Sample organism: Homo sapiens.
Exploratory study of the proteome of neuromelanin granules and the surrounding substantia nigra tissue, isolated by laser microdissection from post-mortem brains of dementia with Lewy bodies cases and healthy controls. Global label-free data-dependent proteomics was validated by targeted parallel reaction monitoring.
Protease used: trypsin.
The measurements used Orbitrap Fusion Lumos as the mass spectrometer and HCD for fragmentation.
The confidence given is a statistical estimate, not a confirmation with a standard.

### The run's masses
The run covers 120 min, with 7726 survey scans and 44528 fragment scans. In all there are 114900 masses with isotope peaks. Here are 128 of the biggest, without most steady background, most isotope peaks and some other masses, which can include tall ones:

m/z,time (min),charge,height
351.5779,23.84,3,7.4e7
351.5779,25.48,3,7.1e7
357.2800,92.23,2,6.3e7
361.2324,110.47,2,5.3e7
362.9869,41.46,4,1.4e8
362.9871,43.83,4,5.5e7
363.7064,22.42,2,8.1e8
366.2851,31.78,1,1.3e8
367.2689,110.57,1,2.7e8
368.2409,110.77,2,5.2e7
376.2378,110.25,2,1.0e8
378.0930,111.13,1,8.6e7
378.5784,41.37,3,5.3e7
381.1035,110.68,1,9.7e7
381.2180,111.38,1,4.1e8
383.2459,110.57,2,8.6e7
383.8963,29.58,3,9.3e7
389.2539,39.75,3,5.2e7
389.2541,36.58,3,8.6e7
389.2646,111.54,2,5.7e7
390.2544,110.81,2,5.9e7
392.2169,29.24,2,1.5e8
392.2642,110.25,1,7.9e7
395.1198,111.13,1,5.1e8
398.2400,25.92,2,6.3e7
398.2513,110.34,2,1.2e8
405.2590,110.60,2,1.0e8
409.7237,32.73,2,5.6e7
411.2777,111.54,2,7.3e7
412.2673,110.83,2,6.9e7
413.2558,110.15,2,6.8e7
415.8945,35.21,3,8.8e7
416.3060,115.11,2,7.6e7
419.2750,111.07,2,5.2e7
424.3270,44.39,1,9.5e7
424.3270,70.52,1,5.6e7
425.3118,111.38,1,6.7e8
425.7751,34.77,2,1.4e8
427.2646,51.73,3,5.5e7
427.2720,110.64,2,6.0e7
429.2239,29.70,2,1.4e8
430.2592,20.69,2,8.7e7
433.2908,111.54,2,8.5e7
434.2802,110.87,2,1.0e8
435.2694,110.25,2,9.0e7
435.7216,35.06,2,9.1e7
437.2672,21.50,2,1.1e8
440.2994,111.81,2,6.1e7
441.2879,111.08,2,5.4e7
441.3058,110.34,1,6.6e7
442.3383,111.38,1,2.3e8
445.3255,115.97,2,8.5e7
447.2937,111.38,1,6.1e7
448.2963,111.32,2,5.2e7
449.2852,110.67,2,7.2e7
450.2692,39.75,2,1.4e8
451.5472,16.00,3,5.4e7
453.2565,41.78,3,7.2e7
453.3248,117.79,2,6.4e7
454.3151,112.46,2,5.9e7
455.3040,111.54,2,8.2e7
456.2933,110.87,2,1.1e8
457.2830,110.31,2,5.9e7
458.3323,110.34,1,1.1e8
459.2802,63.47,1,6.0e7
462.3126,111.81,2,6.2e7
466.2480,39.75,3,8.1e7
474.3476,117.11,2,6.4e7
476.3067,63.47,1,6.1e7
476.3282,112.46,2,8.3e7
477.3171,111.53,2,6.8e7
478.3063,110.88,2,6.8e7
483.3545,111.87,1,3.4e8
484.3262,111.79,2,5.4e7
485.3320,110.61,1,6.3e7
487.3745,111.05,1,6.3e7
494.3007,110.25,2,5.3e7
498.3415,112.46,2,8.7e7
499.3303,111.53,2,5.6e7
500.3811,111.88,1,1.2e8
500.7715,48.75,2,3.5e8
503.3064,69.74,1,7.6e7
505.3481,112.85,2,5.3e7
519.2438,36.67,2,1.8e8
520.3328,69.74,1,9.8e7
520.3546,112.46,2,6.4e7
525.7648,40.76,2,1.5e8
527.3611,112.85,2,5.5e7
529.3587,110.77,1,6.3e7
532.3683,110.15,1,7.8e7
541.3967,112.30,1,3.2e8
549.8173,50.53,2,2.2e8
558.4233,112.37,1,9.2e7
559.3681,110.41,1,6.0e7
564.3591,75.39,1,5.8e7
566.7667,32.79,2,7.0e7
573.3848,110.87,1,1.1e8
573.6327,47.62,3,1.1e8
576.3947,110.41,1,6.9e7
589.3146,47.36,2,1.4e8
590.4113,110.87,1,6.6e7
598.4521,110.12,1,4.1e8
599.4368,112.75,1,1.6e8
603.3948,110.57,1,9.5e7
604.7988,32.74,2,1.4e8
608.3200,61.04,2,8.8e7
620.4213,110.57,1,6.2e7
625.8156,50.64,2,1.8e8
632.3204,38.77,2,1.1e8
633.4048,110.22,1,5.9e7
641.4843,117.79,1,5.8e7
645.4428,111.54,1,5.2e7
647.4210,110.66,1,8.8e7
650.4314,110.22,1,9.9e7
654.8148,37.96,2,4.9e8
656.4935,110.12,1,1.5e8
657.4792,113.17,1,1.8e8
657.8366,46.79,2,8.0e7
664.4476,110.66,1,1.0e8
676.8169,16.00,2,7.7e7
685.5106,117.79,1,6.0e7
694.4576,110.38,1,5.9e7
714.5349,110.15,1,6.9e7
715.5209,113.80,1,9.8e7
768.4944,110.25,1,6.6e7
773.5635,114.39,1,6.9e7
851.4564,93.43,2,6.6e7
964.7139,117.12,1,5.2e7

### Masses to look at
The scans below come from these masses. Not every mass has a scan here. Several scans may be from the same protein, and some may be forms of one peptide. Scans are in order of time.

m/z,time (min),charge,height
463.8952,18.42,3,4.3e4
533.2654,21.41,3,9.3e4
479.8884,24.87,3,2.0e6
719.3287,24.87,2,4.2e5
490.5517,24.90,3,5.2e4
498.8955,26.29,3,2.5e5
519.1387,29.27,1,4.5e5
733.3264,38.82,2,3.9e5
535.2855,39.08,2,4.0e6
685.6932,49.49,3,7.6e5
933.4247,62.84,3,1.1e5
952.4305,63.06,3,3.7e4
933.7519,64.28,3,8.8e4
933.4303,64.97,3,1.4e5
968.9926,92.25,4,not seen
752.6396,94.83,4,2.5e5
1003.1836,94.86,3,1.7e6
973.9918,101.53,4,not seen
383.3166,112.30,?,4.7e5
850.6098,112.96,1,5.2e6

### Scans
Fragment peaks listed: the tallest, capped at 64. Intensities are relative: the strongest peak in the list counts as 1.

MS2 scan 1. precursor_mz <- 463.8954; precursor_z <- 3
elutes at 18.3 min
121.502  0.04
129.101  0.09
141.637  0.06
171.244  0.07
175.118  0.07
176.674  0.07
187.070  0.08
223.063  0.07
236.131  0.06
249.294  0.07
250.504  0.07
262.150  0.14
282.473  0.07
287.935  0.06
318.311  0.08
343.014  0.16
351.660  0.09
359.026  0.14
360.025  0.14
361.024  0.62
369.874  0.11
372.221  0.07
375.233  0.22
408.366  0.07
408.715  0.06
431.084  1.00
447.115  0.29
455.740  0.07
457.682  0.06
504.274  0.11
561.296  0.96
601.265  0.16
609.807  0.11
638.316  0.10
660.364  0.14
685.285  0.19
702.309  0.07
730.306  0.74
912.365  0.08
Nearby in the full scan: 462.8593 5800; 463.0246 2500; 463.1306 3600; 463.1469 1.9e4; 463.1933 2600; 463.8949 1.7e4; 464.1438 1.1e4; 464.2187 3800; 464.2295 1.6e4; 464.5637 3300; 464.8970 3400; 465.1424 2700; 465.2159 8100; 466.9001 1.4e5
Candidate: (+57.02)-GGSRGEEVGELSR
Certainty: 75%
Close rivals: something else (25%)
Source protein: 2',3'-cyclic-nucleotide 3'-phosphodiesterase (CNP, P09543), if the peptide is right
Fragment annotation: 175.12: y1 | 187.07: int GE | 262.15: y2 | 375.23: y3 | 504.27: y4 | 561.30: y5 | 601.27: b6 | 609.81: y11(2+) | 638.32: y12(2+) | 660.36: y6 | 702.31: a7 | 730.31: b7

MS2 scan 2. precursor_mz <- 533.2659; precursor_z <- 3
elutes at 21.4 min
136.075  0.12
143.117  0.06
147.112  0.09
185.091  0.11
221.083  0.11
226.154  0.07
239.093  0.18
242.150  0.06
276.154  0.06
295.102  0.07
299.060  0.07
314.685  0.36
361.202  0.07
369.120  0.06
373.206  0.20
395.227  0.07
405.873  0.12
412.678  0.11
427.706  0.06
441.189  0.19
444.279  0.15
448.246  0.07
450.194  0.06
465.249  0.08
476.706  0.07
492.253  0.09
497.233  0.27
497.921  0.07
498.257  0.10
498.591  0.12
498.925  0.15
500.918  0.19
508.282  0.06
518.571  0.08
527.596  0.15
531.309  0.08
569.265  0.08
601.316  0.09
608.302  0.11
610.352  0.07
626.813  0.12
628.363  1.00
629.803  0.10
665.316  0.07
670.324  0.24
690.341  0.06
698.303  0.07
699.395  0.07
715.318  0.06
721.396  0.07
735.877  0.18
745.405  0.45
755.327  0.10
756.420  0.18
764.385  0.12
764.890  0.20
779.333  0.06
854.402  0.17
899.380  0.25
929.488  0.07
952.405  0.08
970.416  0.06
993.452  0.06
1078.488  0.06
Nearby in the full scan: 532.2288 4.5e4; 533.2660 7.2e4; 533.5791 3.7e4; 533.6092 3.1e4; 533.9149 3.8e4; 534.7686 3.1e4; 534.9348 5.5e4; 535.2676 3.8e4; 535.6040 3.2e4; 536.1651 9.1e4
Candidate: K(+58.01)PGNNEGSGAPSPLSK
Certainty: 55%
Close rivals: something else (45%)
Source protein: Clathrin coat assembly protein AP180 (SNAP91, O60641), if the peptide is right
Fragment annotation: 147.11: y1 | 314.69: y6(2+) | 395.23: int PSPL | 412.68: b8-H2O(2+) | 441.19: b9-H2O(2+) | 444.28: y4 | 450.19: b9(2+) | 476.71: b10-H2O(2+) | 531.31: y5 | 569.27: b5 | 610.35: y6-H2O | 628.36: y6 | 698.30: b6 | 699.40: y7 | 755.33: b7 | 756.42: y8 | 899.38: b9 | 952.41: b10-H2O | 970.42: b10

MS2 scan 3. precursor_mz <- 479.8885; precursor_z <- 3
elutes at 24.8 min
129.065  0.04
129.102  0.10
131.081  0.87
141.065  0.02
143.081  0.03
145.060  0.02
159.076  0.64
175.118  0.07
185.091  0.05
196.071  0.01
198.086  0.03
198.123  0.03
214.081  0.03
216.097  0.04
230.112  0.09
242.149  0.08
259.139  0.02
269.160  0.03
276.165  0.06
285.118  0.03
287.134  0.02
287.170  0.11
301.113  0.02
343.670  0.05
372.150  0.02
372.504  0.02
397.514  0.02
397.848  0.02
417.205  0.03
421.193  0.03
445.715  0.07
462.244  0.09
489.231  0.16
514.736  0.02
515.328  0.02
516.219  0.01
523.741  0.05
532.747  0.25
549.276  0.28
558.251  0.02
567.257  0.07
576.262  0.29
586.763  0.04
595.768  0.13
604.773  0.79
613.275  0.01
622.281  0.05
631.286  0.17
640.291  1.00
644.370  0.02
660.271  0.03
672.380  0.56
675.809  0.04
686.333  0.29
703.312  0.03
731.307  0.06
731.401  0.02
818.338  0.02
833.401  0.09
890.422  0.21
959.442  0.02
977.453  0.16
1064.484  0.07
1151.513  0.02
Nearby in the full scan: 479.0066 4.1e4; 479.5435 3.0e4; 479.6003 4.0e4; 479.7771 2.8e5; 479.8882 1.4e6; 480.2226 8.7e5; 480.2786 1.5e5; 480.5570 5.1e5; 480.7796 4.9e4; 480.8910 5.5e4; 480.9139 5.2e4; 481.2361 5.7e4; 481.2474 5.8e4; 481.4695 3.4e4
Candidate: SAAGSSSGFHSWTR
Certainty: 99%
Source protein: Neurofilament heavy polypeptide (NEFH, P12036)
Fragment annotation: 129.07: int AG | 131.08: a2 | 141.07: b2-H2O | 143.08: int AA | 145.06: int GS | 159.08: b2 | 175.12: y1 | 198.09: int AGS-H2O | 216.10: int AGS | 230.11: b3 | 259.14: y2-NH3 | 276.17: y2 | 287.13: b4 | 343.67: y5(2+) | 417.21: y6(2+) | 445.72: y7(2+) | 462.24: y3 | 489.23: y8(2+) | 523.74: y9-H2O(2+) | 532.75: y9(2+) | 549.28: y4 | 567.26: y10-H2O(2+) | 576.26: y10(2+) | 595.77: y11-H2O(2+) | 604.77: y11(2+) | 631.29: y12-H2O(2+) | 640.29: y12(2+) | 675.81: y13(2+) | 686.33: y5 | 833.40: y6 | 890.42: y7 | 959.44: y8-H2O | 977.45: y8 | 1064.48: y9 | 1151.51: y10

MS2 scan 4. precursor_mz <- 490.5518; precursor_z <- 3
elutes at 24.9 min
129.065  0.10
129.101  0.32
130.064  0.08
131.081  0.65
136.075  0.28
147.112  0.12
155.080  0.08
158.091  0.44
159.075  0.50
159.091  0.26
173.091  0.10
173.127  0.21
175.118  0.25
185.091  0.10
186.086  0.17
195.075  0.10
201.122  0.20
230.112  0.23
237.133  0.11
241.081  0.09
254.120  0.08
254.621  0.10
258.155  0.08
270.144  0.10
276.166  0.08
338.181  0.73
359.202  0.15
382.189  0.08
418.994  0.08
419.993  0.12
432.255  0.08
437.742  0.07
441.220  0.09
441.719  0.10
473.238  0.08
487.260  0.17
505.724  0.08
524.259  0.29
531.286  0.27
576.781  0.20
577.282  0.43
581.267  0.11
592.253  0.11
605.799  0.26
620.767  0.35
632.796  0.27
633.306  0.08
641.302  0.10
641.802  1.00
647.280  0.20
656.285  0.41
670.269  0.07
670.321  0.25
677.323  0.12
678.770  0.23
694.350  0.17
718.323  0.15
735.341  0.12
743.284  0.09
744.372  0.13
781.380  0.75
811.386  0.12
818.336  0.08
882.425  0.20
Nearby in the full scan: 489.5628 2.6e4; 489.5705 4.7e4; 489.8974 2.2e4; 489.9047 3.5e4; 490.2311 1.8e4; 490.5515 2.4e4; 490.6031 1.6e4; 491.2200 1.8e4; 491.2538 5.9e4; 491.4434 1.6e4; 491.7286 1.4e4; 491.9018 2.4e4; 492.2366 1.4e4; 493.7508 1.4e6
Against scan 3, the neutral mass is about 31.99 Da heavier. Shared peaks include that scan's b2, b3, y1 and y2. Shifted by that mass, divided by the ion's charge: that scan's y4 to 581.27, y5 to 718.32, y10(2+) to 592.25, y11(2+) to 620.77, y12(2+) to 656.29.
Candidate: SAAGSSSGFHSW(+31.99)TR
Certainty: 85%
Close rivals: something else (15%)
Source protein: Neurofilament heavy polypeptide (NEFH, P12036)
Fragment annotation: 131.08: a2 | 158.09: y1-NH3 | 159.08: b2 | 159.09: immonium W | 175.12: y1 | 230.11: b3 | 258.16: y2-H2O | 276.17: y2 | 581.27: y4 | 592.25: y10(2+) | 620.77: y11(2+) | 647.28: y12-H2O(2+) | 656.29: y12(2+) | 718.32: y5

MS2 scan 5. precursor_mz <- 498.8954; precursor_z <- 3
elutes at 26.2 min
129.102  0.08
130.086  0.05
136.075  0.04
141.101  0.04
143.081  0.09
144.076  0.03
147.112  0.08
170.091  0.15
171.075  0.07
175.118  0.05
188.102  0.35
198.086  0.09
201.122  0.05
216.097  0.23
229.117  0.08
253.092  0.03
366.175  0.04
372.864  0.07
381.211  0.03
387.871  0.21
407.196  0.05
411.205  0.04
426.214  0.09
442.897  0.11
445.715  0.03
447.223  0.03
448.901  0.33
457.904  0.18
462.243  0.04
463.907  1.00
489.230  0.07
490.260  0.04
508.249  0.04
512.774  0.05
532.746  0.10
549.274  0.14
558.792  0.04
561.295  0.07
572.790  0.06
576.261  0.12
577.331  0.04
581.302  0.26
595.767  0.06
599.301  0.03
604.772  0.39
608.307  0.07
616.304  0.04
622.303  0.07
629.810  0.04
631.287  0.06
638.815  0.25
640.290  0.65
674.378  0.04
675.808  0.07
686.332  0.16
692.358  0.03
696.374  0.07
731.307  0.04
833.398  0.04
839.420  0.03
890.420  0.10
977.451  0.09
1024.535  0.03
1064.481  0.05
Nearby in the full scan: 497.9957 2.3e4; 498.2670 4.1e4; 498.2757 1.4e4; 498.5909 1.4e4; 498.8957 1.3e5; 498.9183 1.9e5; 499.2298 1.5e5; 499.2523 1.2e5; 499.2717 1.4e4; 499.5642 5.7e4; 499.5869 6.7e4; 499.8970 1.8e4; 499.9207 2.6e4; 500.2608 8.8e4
Against scan 3, this peptide measures about 57.02 Da heavier. Recurring here: scan 3's y8, y8(2+), y9, y9(2+), y10(2+), y11(2+), y12(2+) and y13(2+). Moved by the same mass: scan 3's b2 to 216.10.
Candidate: (+57.02)-SAAGSSSGFHSWTR
Certainty: 80%
Close rivals: something else (20%)
Source protein: Neurofilament heavy polypeptide (NEFH, P12036), if the peptide is right
Fragment annotation: 143.08: int AA | 175.12: y1 | 188.10: a2 | 198.09: b2-H2O | 216.10: b2 | 445.72: y7(2+) | 462.24: y3 | 489.23: y8(2+) | 532.75: y9(2+) | 549.27: y4 | 576.26: y10(2+) | 595.77: y11-H2O(2+) | 604.77: y11(2+) | 631.29: y12-H2O(2+) | 640.29: y12(2+) | 675.81: y13(2+) | 686.33: y5 | 833.40: y6 | 890.42: y7 | 977.45: y8 | 1064.48: y9

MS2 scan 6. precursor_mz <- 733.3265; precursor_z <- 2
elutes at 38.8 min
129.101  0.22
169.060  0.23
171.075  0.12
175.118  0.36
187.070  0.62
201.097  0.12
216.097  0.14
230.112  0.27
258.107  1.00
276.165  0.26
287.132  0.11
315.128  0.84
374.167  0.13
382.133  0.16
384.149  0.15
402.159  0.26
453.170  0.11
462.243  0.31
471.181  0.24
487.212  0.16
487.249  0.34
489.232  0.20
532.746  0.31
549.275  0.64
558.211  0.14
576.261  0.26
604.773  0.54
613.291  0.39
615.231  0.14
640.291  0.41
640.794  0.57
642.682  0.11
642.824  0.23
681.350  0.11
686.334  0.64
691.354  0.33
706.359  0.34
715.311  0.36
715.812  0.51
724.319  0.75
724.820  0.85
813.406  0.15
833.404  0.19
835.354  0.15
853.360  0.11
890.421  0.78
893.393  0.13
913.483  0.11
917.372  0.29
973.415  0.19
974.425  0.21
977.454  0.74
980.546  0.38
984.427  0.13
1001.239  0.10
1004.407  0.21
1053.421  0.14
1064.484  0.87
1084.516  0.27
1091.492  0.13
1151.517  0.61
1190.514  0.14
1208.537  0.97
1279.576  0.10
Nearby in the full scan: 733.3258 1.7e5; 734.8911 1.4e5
Compared with scan 3, the neutral mass is about 27.99 Da heavier. Recurring here: that scan's y8, y8(2+), y9, y9(2+), y10, y10(2+), y11(2+) and y12(2+). Moved by the same mass: scan 3's b2 to 187.07, b3 to 258.11, b4 to 315.13.
Candidate: (+27.99)-SAAGSSSGFHSWTR
Certainty: 90%
Source protein: Neurofilament heavy polypeptide (NEFH, P12036)
Fragment annotation: 169.06: b2-H2O | 175.12: y1 | 187.07: b2 | 216.10: int AGS | 230.11: a3 | 258.11: b3 | 276.17: y2 | 287.13: a4 | 315.13: b4 | 374.17: a5 | 384.15: b5-H2O | 402.16: b5 | 462.24: y3 | 471.18: b6-H2O | 489.23: y8(2+) | 532.75: y9(2+) | 549.28: y4 | 558.21: b7-H2O | 576.26: y10(2+) | 604.77: y11(2+) | 615.23: b8-H2O | 640.29: y12(2+) | 640.79: y12(2+) iso1 | 686.33: y5 | 724.32: precursor-H2O(2+) | 724.82: precursor-H2O(2+) iso1 | 833.40: y6 | 890.42: y7 | 917.37: b10 | 977.45: y8 | 1004.41: b11 | 1064.48: y9 | 1151.52: y10 | 1208.54: y11 | 1279.58: y12

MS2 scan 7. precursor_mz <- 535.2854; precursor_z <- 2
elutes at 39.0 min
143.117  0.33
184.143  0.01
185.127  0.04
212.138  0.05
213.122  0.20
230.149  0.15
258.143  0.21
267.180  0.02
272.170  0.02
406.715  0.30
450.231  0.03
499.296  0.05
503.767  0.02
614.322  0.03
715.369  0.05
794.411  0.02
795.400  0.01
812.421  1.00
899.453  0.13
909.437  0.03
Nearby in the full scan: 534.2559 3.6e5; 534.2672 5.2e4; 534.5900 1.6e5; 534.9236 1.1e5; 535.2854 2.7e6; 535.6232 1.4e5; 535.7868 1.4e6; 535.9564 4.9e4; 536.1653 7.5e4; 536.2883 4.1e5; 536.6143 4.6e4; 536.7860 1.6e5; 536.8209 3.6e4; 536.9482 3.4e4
Candidate: (+57.02)-LSPTDNLPR
Certainty: 80%
Close rivals: something else (20%)
Source protein: 2',3'-cyclic-nucleotide 3'-phosphodiesterase (CNP, P09543), if the peptide is right
Fragment annotation: 143.12: a1 | 230.15: a2 | 258.14: b2 | 272.17: y2 | 406.72: y7(2+) | 450.23: y8(2+) | 499.30: y4 | 614.32: y5 | 715.37: y6 | 794.41: y7-H2O | 795.40: y7-NH3 | 812.42: y7 | 899.45: y8

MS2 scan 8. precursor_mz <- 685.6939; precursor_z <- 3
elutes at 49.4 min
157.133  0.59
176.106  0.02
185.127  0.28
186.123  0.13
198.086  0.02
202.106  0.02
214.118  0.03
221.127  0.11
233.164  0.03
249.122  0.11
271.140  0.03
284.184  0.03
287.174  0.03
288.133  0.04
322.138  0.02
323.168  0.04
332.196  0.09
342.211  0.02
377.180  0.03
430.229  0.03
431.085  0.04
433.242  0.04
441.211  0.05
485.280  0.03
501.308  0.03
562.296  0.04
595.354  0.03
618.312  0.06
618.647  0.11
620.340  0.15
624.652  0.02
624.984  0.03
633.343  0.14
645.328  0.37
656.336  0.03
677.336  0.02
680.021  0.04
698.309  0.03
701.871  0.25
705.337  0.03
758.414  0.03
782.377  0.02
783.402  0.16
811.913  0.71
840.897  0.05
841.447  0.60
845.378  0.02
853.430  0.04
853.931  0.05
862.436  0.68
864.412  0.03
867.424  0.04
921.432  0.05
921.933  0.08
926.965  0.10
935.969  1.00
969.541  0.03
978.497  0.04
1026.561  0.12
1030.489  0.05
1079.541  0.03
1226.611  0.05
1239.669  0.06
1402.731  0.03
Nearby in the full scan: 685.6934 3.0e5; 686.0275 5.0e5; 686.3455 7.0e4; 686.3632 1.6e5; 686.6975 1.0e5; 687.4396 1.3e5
Candidate: AIFTGYYGK(+27.99)GKPVPTQGSR
Certainty: 85%
Close rivals: something else (15%)
Source protein: 2',3'-cyclic-nucleotide 3'-phosphodiesterase (CNP, P09543)
Fragment annotation: 157.13: a2 | 185.13: b2 | 186.12: int GK | 214.12: int GK(+27.99) | 221.13: int FT-CO | 249.12: int FT | 271.14: int GK(+27.99)G | 322.14: int TGY | 323.17: y6(2+) | 332.20: b3 | 342.21: int K(+27.99)GK | 377.18: int YGK(+27.99) | 433.24: b4 | 620.34: y12(2+) | 645.33: y6 | 656.34: b12(2+) | 701.87: y13(2+) | 783.40: y14(2+) | 811.91: y15(2+) | 841.45: y8 | 853.43: y16-H2O(2+) | 853.93: y16-NH3(2+) | 862.44: y16(2+) | 926.97: y17-H2O(2+) | 935.97: y17(2+) | 969.54: y9 | 1026.56: y10 | 1239.67: y12 | 1402.73: y13

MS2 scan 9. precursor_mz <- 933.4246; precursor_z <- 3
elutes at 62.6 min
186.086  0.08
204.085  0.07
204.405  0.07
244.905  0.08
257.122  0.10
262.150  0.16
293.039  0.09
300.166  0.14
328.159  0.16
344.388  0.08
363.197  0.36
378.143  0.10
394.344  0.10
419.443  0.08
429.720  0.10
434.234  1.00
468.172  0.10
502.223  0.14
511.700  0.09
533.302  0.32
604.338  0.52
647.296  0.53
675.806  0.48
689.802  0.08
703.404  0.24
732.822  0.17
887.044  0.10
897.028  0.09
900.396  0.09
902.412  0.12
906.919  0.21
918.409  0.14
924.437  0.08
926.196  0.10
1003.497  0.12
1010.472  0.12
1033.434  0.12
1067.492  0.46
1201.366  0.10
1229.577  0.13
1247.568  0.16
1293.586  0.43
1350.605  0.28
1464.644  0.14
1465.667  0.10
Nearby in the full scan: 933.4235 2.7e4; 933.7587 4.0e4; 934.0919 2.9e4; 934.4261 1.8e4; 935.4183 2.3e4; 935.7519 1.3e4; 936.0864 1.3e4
Candidate: GAGAASSTDSLDTLSNGPEGC(+57.02)M(+15.99)VAVATSR
Certainty: 99%
Source protein: Neurofilament heavy polypeptide (NEFH, P12036)
Fragment annotation: 186.09: b3 | 257.12: b4 | 262.15: y2 | 300.17: a5 | 328.16: b5 | 363.20: y3 | 434.23: y4 | 502.22: b7 | 533.30: y5 | 604.34: y6 | 647.30: y12(2+) | 675.81: y13(2+) | 703.40: y7 | 732.82: y14(2+) | 900.40: b11-H2O | 918.41: b11 | 1003.50: y10-CH4SO | 1010.47: y9 | 1033.43: b12 | 1067.49: y10 | 1247.57: b14 | 1293.59: y12 | 1350.61: y13 | 1464.64: y14

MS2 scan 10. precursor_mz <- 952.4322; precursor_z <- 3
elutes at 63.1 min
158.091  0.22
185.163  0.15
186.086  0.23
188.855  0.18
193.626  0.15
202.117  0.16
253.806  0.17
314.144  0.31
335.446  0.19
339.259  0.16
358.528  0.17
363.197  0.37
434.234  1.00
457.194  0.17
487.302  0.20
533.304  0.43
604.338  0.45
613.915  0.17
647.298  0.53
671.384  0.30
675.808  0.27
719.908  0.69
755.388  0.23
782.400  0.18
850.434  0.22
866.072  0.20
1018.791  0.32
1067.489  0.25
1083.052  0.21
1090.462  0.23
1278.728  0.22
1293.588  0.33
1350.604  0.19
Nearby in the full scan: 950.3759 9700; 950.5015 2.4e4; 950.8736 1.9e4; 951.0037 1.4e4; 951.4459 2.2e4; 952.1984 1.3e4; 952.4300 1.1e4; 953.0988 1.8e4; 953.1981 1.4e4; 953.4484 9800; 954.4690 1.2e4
Candidate: (+57.02)-GAGAASSTDSLDTLSNGPEGC(+57.02)M(+15.99)VAVATSR
Certainty: 35%
Close rivals: something else (65%)
Source protein: Neurofilament heavy polypeptide (NEFH, P12036), if the peptide is right
Fragment annotation: 158.09: a2 | 186.09: b2 | 314.14: b4 | 363.20: y3 | 434.23: y4 | 533.30: y5 | 604.34: y6 | 647.30: y12(2+) | 675.81: y13(2+) | 850.43: y8 | 1067.49: y10 | 1090.46: b12 | 1293.59: y12 | 1350.60: y13

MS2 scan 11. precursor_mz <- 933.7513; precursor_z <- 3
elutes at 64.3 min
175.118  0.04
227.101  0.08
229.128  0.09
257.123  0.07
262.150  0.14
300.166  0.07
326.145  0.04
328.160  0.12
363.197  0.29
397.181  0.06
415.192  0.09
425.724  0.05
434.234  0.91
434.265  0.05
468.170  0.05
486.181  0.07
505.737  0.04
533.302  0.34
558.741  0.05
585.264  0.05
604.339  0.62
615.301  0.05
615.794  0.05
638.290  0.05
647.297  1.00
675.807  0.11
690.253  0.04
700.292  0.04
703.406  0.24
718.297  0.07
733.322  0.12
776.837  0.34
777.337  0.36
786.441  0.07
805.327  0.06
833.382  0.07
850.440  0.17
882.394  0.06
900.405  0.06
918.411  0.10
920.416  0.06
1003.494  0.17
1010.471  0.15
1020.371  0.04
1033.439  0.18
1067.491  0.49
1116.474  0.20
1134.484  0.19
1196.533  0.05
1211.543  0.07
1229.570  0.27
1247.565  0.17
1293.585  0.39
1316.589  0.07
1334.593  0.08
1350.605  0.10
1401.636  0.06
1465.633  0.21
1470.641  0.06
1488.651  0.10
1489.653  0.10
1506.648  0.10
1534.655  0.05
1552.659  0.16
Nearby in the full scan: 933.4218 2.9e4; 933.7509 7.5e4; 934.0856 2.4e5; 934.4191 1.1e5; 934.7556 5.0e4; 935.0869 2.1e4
Against scan 9, this peptide measures about 0.98 Da heavier. Recurring here: that scan's y6, y7, y9, y10, y12, y12(2+), y13 and y13(2+). Moved by the same mass, divided by the ion's charge: that scan's y14 to 1465.63, y14(2+) to 733.32.
Candidate: GAGAASSTDSLDTLSN(+0.98)GPEGC(+57.02)M(+15.99)VAVATSR
Certainty: 99%
Source protein: Neurofilament heavy polypeptide (NEFH, P12036)
Fragment annotation: 175.12: y1 | 227.10: int PE | 229.13: a4 | 257.12: b4 | 262.15: y2 | 300.17: a5 | 328.16: b5 | 363.20: y3 | 397.18: b6-H2O | 415.19: b6 | 425.72: y8(2+) | 434.23: y4 | 505.74: y9(2+) | 533.30: y5 | 585.26: b8-H2O | 604.34: y6 | 615.30: y12-CH4SO(2+) | 638.29: y12-H2O(2+) | 647.30: y12(2+) | 675.81: y13(2+) | 690.25: int PEGC(+57.02)M(+15.99)V | 700.29: b9-H2O | 703.41: y7 | 718.30: b9 | 733.32: y14(2+) | 776.84: y15(2+) | 777.34: a10 | 786.44: y8-CH4SO | 805.33: b10 | 833.38: y16(2+) | 850.44: y8 | 900.41: b11-H2O | 918.41: b11 | 1003.49: y10-CH4SO | 1010.47: y9 | 1033.44: b12 | 1067.49: y10 | 1116.47: b13-H2O | 1134.48: b13 | 1196.53: y11 | 1247.57: b14 | 1293.59: y12 | 1316.59: b15-H2O | 1334.59: b15 | 1350.61: y13 | 1401.64: y14-CH4SO | 1465.63: y14 | 1488.65: b17-H2O | 1489.65: b17-H2O iso1 | 1506.65: b17 | 1534.66: y15-H2O | 1552.66: y15

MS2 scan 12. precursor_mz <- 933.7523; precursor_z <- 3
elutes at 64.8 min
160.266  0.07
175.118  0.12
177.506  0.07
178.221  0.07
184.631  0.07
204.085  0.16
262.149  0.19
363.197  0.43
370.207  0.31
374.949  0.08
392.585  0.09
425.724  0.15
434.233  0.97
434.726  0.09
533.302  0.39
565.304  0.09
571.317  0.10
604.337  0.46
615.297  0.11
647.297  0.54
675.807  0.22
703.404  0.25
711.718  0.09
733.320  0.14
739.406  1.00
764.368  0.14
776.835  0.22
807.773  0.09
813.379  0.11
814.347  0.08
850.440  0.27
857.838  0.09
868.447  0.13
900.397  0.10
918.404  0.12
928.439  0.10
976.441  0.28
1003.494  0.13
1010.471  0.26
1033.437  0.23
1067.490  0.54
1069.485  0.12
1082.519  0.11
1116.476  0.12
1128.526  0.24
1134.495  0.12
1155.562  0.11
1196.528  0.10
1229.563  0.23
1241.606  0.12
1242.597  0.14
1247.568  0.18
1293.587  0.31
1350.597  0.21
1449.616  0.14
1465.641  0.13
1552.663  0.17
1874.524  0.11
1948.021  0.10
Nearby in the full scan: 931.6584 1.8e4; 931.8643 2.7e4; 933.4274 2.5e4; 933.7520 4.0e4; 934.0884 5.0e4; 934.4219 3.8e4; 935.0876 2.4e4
Same precursor as scan 11. The peaks in common include scan 11's y12, y12(2+), y13, y13(2+), y14, y14(2+), y15 and y15(2+).
Candidate: GAGAASSTDSLDTLSN(+0.98)GPEGC(+57.02)M(+15.99)VAVATSR
Certainty: 99%
Source protein: Neurofilament heavy polypeptide (NEFH, P12036)
Fragment annotation: 175.12: y1 | 262.15: y2 | 363.20: y3 | 425.72: y8(2+) | 434.23: y4 | 533.30: y5 | 604.34: y6 | 615.30: y12-CH4SO(2+) | 647.30: y12(2+) | 675.81: y13(2+) | 703.40: y7 | 733.32: y14(2+) | 776.84: y15(2+) | 850.44: y8 | 900.40: b11-H2O | 918.40: b11 | 1003.49: y10-CH4SO | 1010.47: y9 | 1033.44: b12 | 1067.49: y10 | 1116.48: b13-H2O | 1134.50: b13 | 1196.53: y11 | 1229.56: b14-H2O | 1247.57: b14 | 1293.59: y12 | 1350.60: y13 | 1449.62: b16 | 1465.64: y14 | 1552.66: y15

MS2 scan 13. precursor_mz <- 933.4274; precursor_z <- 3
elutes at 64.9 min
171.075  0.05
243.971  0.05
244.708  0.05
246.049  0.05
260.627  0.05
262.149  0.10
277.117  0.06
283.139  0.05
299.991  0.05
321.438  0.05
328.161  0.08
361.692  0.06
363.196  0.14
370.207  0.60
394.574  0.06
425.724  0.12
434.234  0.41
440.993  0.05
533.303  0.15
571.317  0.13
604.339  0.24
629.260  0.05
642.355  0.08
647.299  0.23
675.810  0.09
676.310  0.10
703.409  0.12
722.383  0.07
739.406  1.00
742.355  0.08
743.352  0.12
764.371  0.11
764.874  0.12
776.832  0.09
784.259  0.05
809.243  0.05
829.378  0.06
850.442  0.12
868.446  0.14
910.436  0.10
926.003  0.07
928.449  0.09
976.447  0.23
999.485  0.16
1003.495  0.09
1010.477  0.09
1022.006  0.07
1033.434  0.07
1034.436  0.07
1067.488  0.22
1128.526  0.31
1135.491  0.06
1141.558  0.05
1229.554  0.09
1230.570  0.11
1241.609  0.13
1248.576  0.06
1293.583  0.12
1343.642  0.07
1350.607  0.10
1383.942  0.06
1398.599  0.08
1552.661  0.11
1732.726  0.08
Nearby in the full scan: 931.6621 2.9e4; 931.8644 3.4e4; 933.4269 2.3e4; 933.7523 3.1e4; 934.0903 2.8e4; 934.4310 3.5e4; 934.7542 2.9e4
Same precursor as scan 9, but 2 min later. The peaks in common include scan 9's y6, y7, y9, y10, y12, y12(2+), y13 and y13(2+).
Candidate: GAGAASSTDSLDTLSNGPEGC(+57.02)M(+15.99)VAVATSR
Certainty: 90%
Source protein: Neurofilament heavy polypeptide (NEFH, P12036)
Fragment annotation: 262.15: y2 | 328.16: b5 | 363.20: y3 | 425.72: y8(2+) | 434.23: y4 | 533.30: y5 | 604.34: y6 | 647.30: y12(2+) | 675.81: y13(2+) | 676.31: y13(2+) iso1 | 703.41: y7 | 850.44: y8 | 1003.50: y10-CH4SO | 1010.48: y9 | 1033.43: b12 | 1034.44: b12 iso1 | 1067.49: y10 | 1229.55: b14-H2O | 1293.58: y12 | 1350.61: y13

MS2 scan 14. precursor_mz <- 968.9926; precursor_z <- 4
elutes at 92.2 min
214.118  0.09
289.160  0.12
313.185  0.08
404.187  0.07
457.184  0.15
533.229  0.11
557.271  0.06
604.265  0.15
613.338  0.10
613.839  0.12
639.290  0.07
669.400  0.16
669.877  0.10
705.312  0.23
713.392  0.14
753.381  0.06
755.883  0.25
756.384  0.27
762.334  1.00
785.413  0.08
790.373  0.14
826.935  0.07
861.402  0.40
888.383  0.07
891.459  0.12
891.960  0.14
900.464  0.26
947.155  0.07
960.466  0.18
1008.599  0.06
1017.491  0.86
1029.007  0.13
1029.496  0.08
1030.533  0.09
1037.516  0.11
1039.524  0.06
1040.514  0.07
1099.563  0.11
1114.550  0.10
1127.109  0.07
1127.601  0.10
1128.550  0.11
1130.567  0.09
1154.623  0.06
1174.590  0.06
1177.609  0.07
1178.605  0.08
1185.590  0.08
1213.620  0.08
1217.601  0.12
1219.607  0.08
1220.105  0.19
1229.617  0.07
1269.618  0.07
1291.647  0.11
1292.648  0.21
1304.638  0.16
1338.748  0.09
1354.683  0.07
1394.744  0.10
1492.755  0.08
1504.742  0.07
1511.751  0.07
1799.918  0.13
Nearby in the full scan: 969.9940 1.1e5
Candidate: VNVTVRPGLAM(+15.99)ALSGSTEPC(+57.02)AQLSISSIGVVGTAEDNR
Certainty: 99%
Source protein: D-dopachrome decarboxylase (DDT, P30046) (or a close relative)
Fragment annotation: 214.12: b2 | 289.16: y2 | 313.19: b3 | 404.19: y3 | 457.18: int PC(+57.02)AQ | 533.23: y4 | 557.27: y11-NH3(2+) | 604.27: y5 | 613.34: b12(2+) | 613.84: b12(2+) iso1 | 669.40: b6 | 669.88: b13(2+) | 705.31: y6 | 713.39: b14(2+) | 762.33: y7 | 785.41: b16(2+) | 826.94: b17-H2O(2+) | 861.40: y8 | 891.46: b18-H2O(2+) | 891.96: b18-NH3(2+) | 900.46: b18(2+) | 960.47: y9 | 1017.49: y10 | 1029.01: b20(2+) | 1037.52: y20(2+) | 1128.55: b22(2+) | 1130.57: y11 | 1154.62: b11 | 1217.60: y12 | 1219.61: b24-H2O(2+) | 1220.11: b24-NH3(2+) | 1291.65: precursor(3+) | 1304.64: y13 | 1338.75: b13 | 1504.74: y15 | 1799.92: b18

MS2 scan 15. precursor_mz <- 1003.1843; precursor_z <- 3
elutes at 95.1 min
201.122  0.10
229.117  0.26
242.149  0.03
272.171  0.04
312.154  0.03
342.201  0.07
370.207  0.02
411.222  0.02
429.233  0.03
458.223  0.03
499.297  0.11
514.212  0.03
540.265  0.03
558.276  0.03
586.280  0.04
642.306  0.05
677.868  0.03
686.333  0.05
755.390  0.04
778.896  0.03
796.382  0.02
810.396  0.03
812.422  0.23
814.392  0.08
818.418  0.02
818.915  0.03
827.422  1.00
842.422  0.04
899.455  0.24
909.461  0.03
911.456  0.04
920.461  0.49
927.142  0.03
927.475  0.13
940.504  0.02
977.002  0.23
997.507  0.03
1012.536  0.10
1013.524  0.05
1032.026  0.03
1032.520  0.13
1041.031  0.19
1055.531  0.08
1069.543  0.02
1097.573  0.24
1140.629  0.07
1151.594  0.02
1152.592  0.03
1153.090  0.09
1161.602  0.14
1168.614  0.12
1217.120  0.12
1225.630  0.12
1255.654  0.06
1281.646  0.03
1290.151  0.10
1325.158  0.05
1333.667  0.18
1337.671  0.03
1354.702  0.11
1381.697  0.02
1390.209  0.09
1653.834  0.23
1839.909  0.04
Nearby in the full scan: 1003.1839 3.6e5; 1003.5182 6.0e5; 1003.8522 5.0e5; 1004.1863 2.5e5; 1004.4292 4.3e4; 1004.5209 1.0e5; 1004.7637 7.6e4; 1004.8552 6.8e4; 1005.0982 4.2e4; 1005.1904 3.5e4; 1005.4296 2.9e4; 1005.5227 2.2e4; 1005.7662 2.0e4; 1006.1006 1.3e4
Candidate: VELSEQQLQLWPSDVDKLSPTDNLPR
Certainty: 99%
Source protein: 2',3'-cyclic-nucleotide 3'-phosphodiesterase (CNP, P09543)
Fragment annotation: 201.12: a2 | 229.12: b2 | 242.15: int QL | 272.17: y2 | 342.20: b3 | 370.21: int QQL | 411.22: b4-H2O | 429.23: b4 | 458.22: int LSEQ | 499.30: y4 | 514.21: int PSDVD | 540.27: b5-H2O | 558.28: b5 | 642.31: int PSDVDK | 677.87: y12(2+) | 686.33: b6 | 778.90: y14(2+) | 796.38: b7-H2O | 812.42: y7 | 814.39: b7 | 818.42: y15-H2O(2+) | 818.92: y15-NH3(2+) | 827.42: y15(2+) | 899.46: y8 | 909.46: b8-H2O | 911.46: y16-H2O(2+) | 920.46: y16(2+) | 927.14: y24(3+) | 927.48: b8 | 977.00: y17(2+) | 997.51: precursor-NH3(3+) | 1012.54: y9 | 1032.03: y18-H2O(2+) | 1032.52: y18-NH3(2+) | 1041.03: y18(2+) | 1055.53: b9 | 1097.57: y19(2+) | 1140.63: y10 | 1151.59: b10-NH3 | 1152.59: y20-H2O(2+) | 1153.09: y20-NH3(2+) | 1161.60: y20(2+) | 1168.61: b10 | 1217.12: y21-NH3(2+) | 1225.63: y21(2+) | 1255.65: y11 | 1281.65: y22-NH3(2+) | 1290.15: y22(2+) | 1325.16: y23-NH3(2+) | 1333.67: y23(2+) | 1337.67: b11-NH3 | 1354.70: b11 | 1381.70: y24-NH3(2+) | 1390.21: y24(2+) | 1839.91: y16

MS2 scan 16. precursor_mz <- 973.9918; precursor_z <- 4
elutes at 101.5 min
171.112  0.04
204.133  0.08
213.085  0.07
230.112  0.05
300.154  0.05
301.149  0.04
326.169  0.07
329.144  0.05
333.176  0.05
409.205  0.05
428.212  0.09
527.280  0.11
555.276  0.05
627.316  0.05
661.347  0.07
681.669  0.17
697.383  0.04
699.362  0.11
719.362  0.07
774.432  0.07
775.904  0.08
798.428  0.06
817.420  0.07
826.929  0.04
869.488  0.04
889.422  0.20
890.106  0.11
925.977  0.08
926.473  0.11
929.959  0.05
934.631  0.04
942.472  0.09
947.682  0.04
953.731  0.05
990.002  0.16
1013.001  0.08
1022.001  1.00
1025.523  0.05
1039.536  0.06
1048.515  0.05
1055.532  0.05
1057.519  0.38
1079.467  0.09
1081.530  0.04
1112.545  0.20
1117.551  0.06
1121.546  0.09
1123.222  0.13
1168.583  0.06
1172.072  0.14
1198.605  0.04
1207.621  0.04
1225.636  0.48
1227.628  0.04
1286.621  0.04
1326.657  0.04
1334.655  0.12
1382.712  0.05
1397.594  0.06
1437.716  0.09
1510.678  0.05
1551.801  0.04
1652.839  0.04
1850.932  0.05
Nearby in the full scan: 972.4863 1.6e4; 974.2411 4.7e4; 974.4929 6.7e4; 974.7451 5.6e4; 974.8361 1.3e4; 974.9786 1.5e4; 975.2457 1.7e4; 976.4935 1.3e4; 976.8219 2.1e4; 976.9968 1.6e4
Candidate: VAEQVGIDKGDIPDLTQAPSSLM(+15.99)ETLEQHLNTLEGK
Certainty: 99%
Source protein: Clathrin coat assembly protein AP180 (SNAP91, O60641)
Fragment annotation: 171.11: b2 | 204.13: y2 | 213.09: int PD | 230.11: int TQ | 300.15: b3 | 301.15: int DKG | 326.17: int DIP | 329.14: int AEQ | 333.18: y3 | 428.21: b4 | 527.28: b5 | 555.28: int PDLTQ | 661.35: y6 | 681.67: y18(3+) | 697.38: b7 | 719.36: b14(2+) | 774.43: y7 | 775.90: b15(2+) | 817.42: b16-H2O(2+) | 890.11: y24(3+) | 925.98: b18(2+) | 926.47: b18(2+) iso1 | 929.96: y16(2+) | 990.00: y18-CH4SO(2+) | 1013.00: y18-H2O(2+) | 1022.00: y18(2+) | 1025.52: y19-CH4SO(2+) | 1039.54: y9 | 1048.52: y19-H2O(2+) | 1057.52: y19(2+) | 1112.55: b11 | 1121.55: y20(2+) | 1168.58: y10 | 1172.07: y21(2+) | 1198.61: y33(3+) | 1207.62: b12-H2O | 1225.64: b12 | 1334.66: y24(2+) | 1382.71: y12 | 1437.72: b14 | 1850.93: b18

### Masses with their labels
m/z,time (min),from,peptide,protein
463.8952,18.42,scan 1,(+57.02)-GGSRGEEVGELSR (uncertain),"CNP, if the peptide is right"
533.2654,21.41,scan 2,K(+58.01)PGNNEGSGAPSPLSK (uncertain),"SNAP91, if the peptide is right"
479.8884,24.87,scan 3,SAAGSSSGFHSWTR,NEFH
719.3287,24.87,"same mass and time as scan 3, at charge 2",SAAGSSSGFHSWTR,NEFH
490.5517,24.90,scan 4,SAAGSSSGFHSW(+31.99)TR,NEFH
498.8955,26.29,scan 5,(+57.02)-SAAGSSSGFHSWTR (uncertain),"NEFH, if the peptide is right"
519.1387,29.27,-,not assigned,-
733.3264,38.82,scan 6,(+27.99)-SAAGSSSGFHSWTR,NEFH
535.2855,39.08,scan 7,(+57.02)-LSPTDNLPR (uncertain),"CNP, if the peptide is right"
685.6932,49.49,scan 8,AIFTGYYGK(+27.99)GKPVPTQGSR,CNP
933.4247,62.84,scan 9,GAGAASSTDSLDTLSNGPEGC(+57.02)M(+15.99)VAVATSR,NEFH
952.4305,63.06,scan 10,(+57.02)-GAGAASSTDSLDTLSNGPEGC(+57.02)M(+15.99)VAVATSR (only a guess),"NEFH, if the peptide is right"
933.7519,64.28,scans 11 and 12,GAGAASSTDSLDTLSN(+0.98)GPEGC(+57.02)M(+15.99)VAVATSR,NEFH
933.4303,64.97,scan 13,GAGAASSTDSLDTLSNGPEGC(+57.02)M(+15.99)VAVATSR,NEFH
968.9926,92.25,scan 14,VNVTVRPGLAM(+15.99)ALSGSTEPC(+57.02)AQLSISSIGVVGTAEDNR,DDT (or a close relative)
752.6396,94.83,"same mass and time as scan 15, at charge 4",VELSEQQLQLWPSDVDKLSPTDNLPR,CNP
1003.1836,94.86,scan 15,VELSEQQLQLWPSDVDKLSPTDNLPR,CNP
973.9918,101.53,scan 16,VAEQVGIDKGDIPDLTQAPSSLM(+15.99)ETLEQHLNTLEGK,SNAP91
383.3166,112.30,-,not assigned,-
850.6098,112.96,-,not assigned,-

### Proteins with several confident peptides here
- Scans 3, 4, 6, 9, 11, 12 and 13: 2 peptides of Neurofilament heavy polypeptide (NEFH, P12036). These scans cover residues 39-52 and 67-95 of its 1020 residues. Scans 5 and 10 may belong here too.
- Scans 8 and 15: 2 peptides of 2',3'-cyclic-nucleotide 3'-phosphodiesterase (CNP, P09543). These scans cover residues 300-325 and 392-410 of its 421 residues. Scans 1 and 7 may belong here too.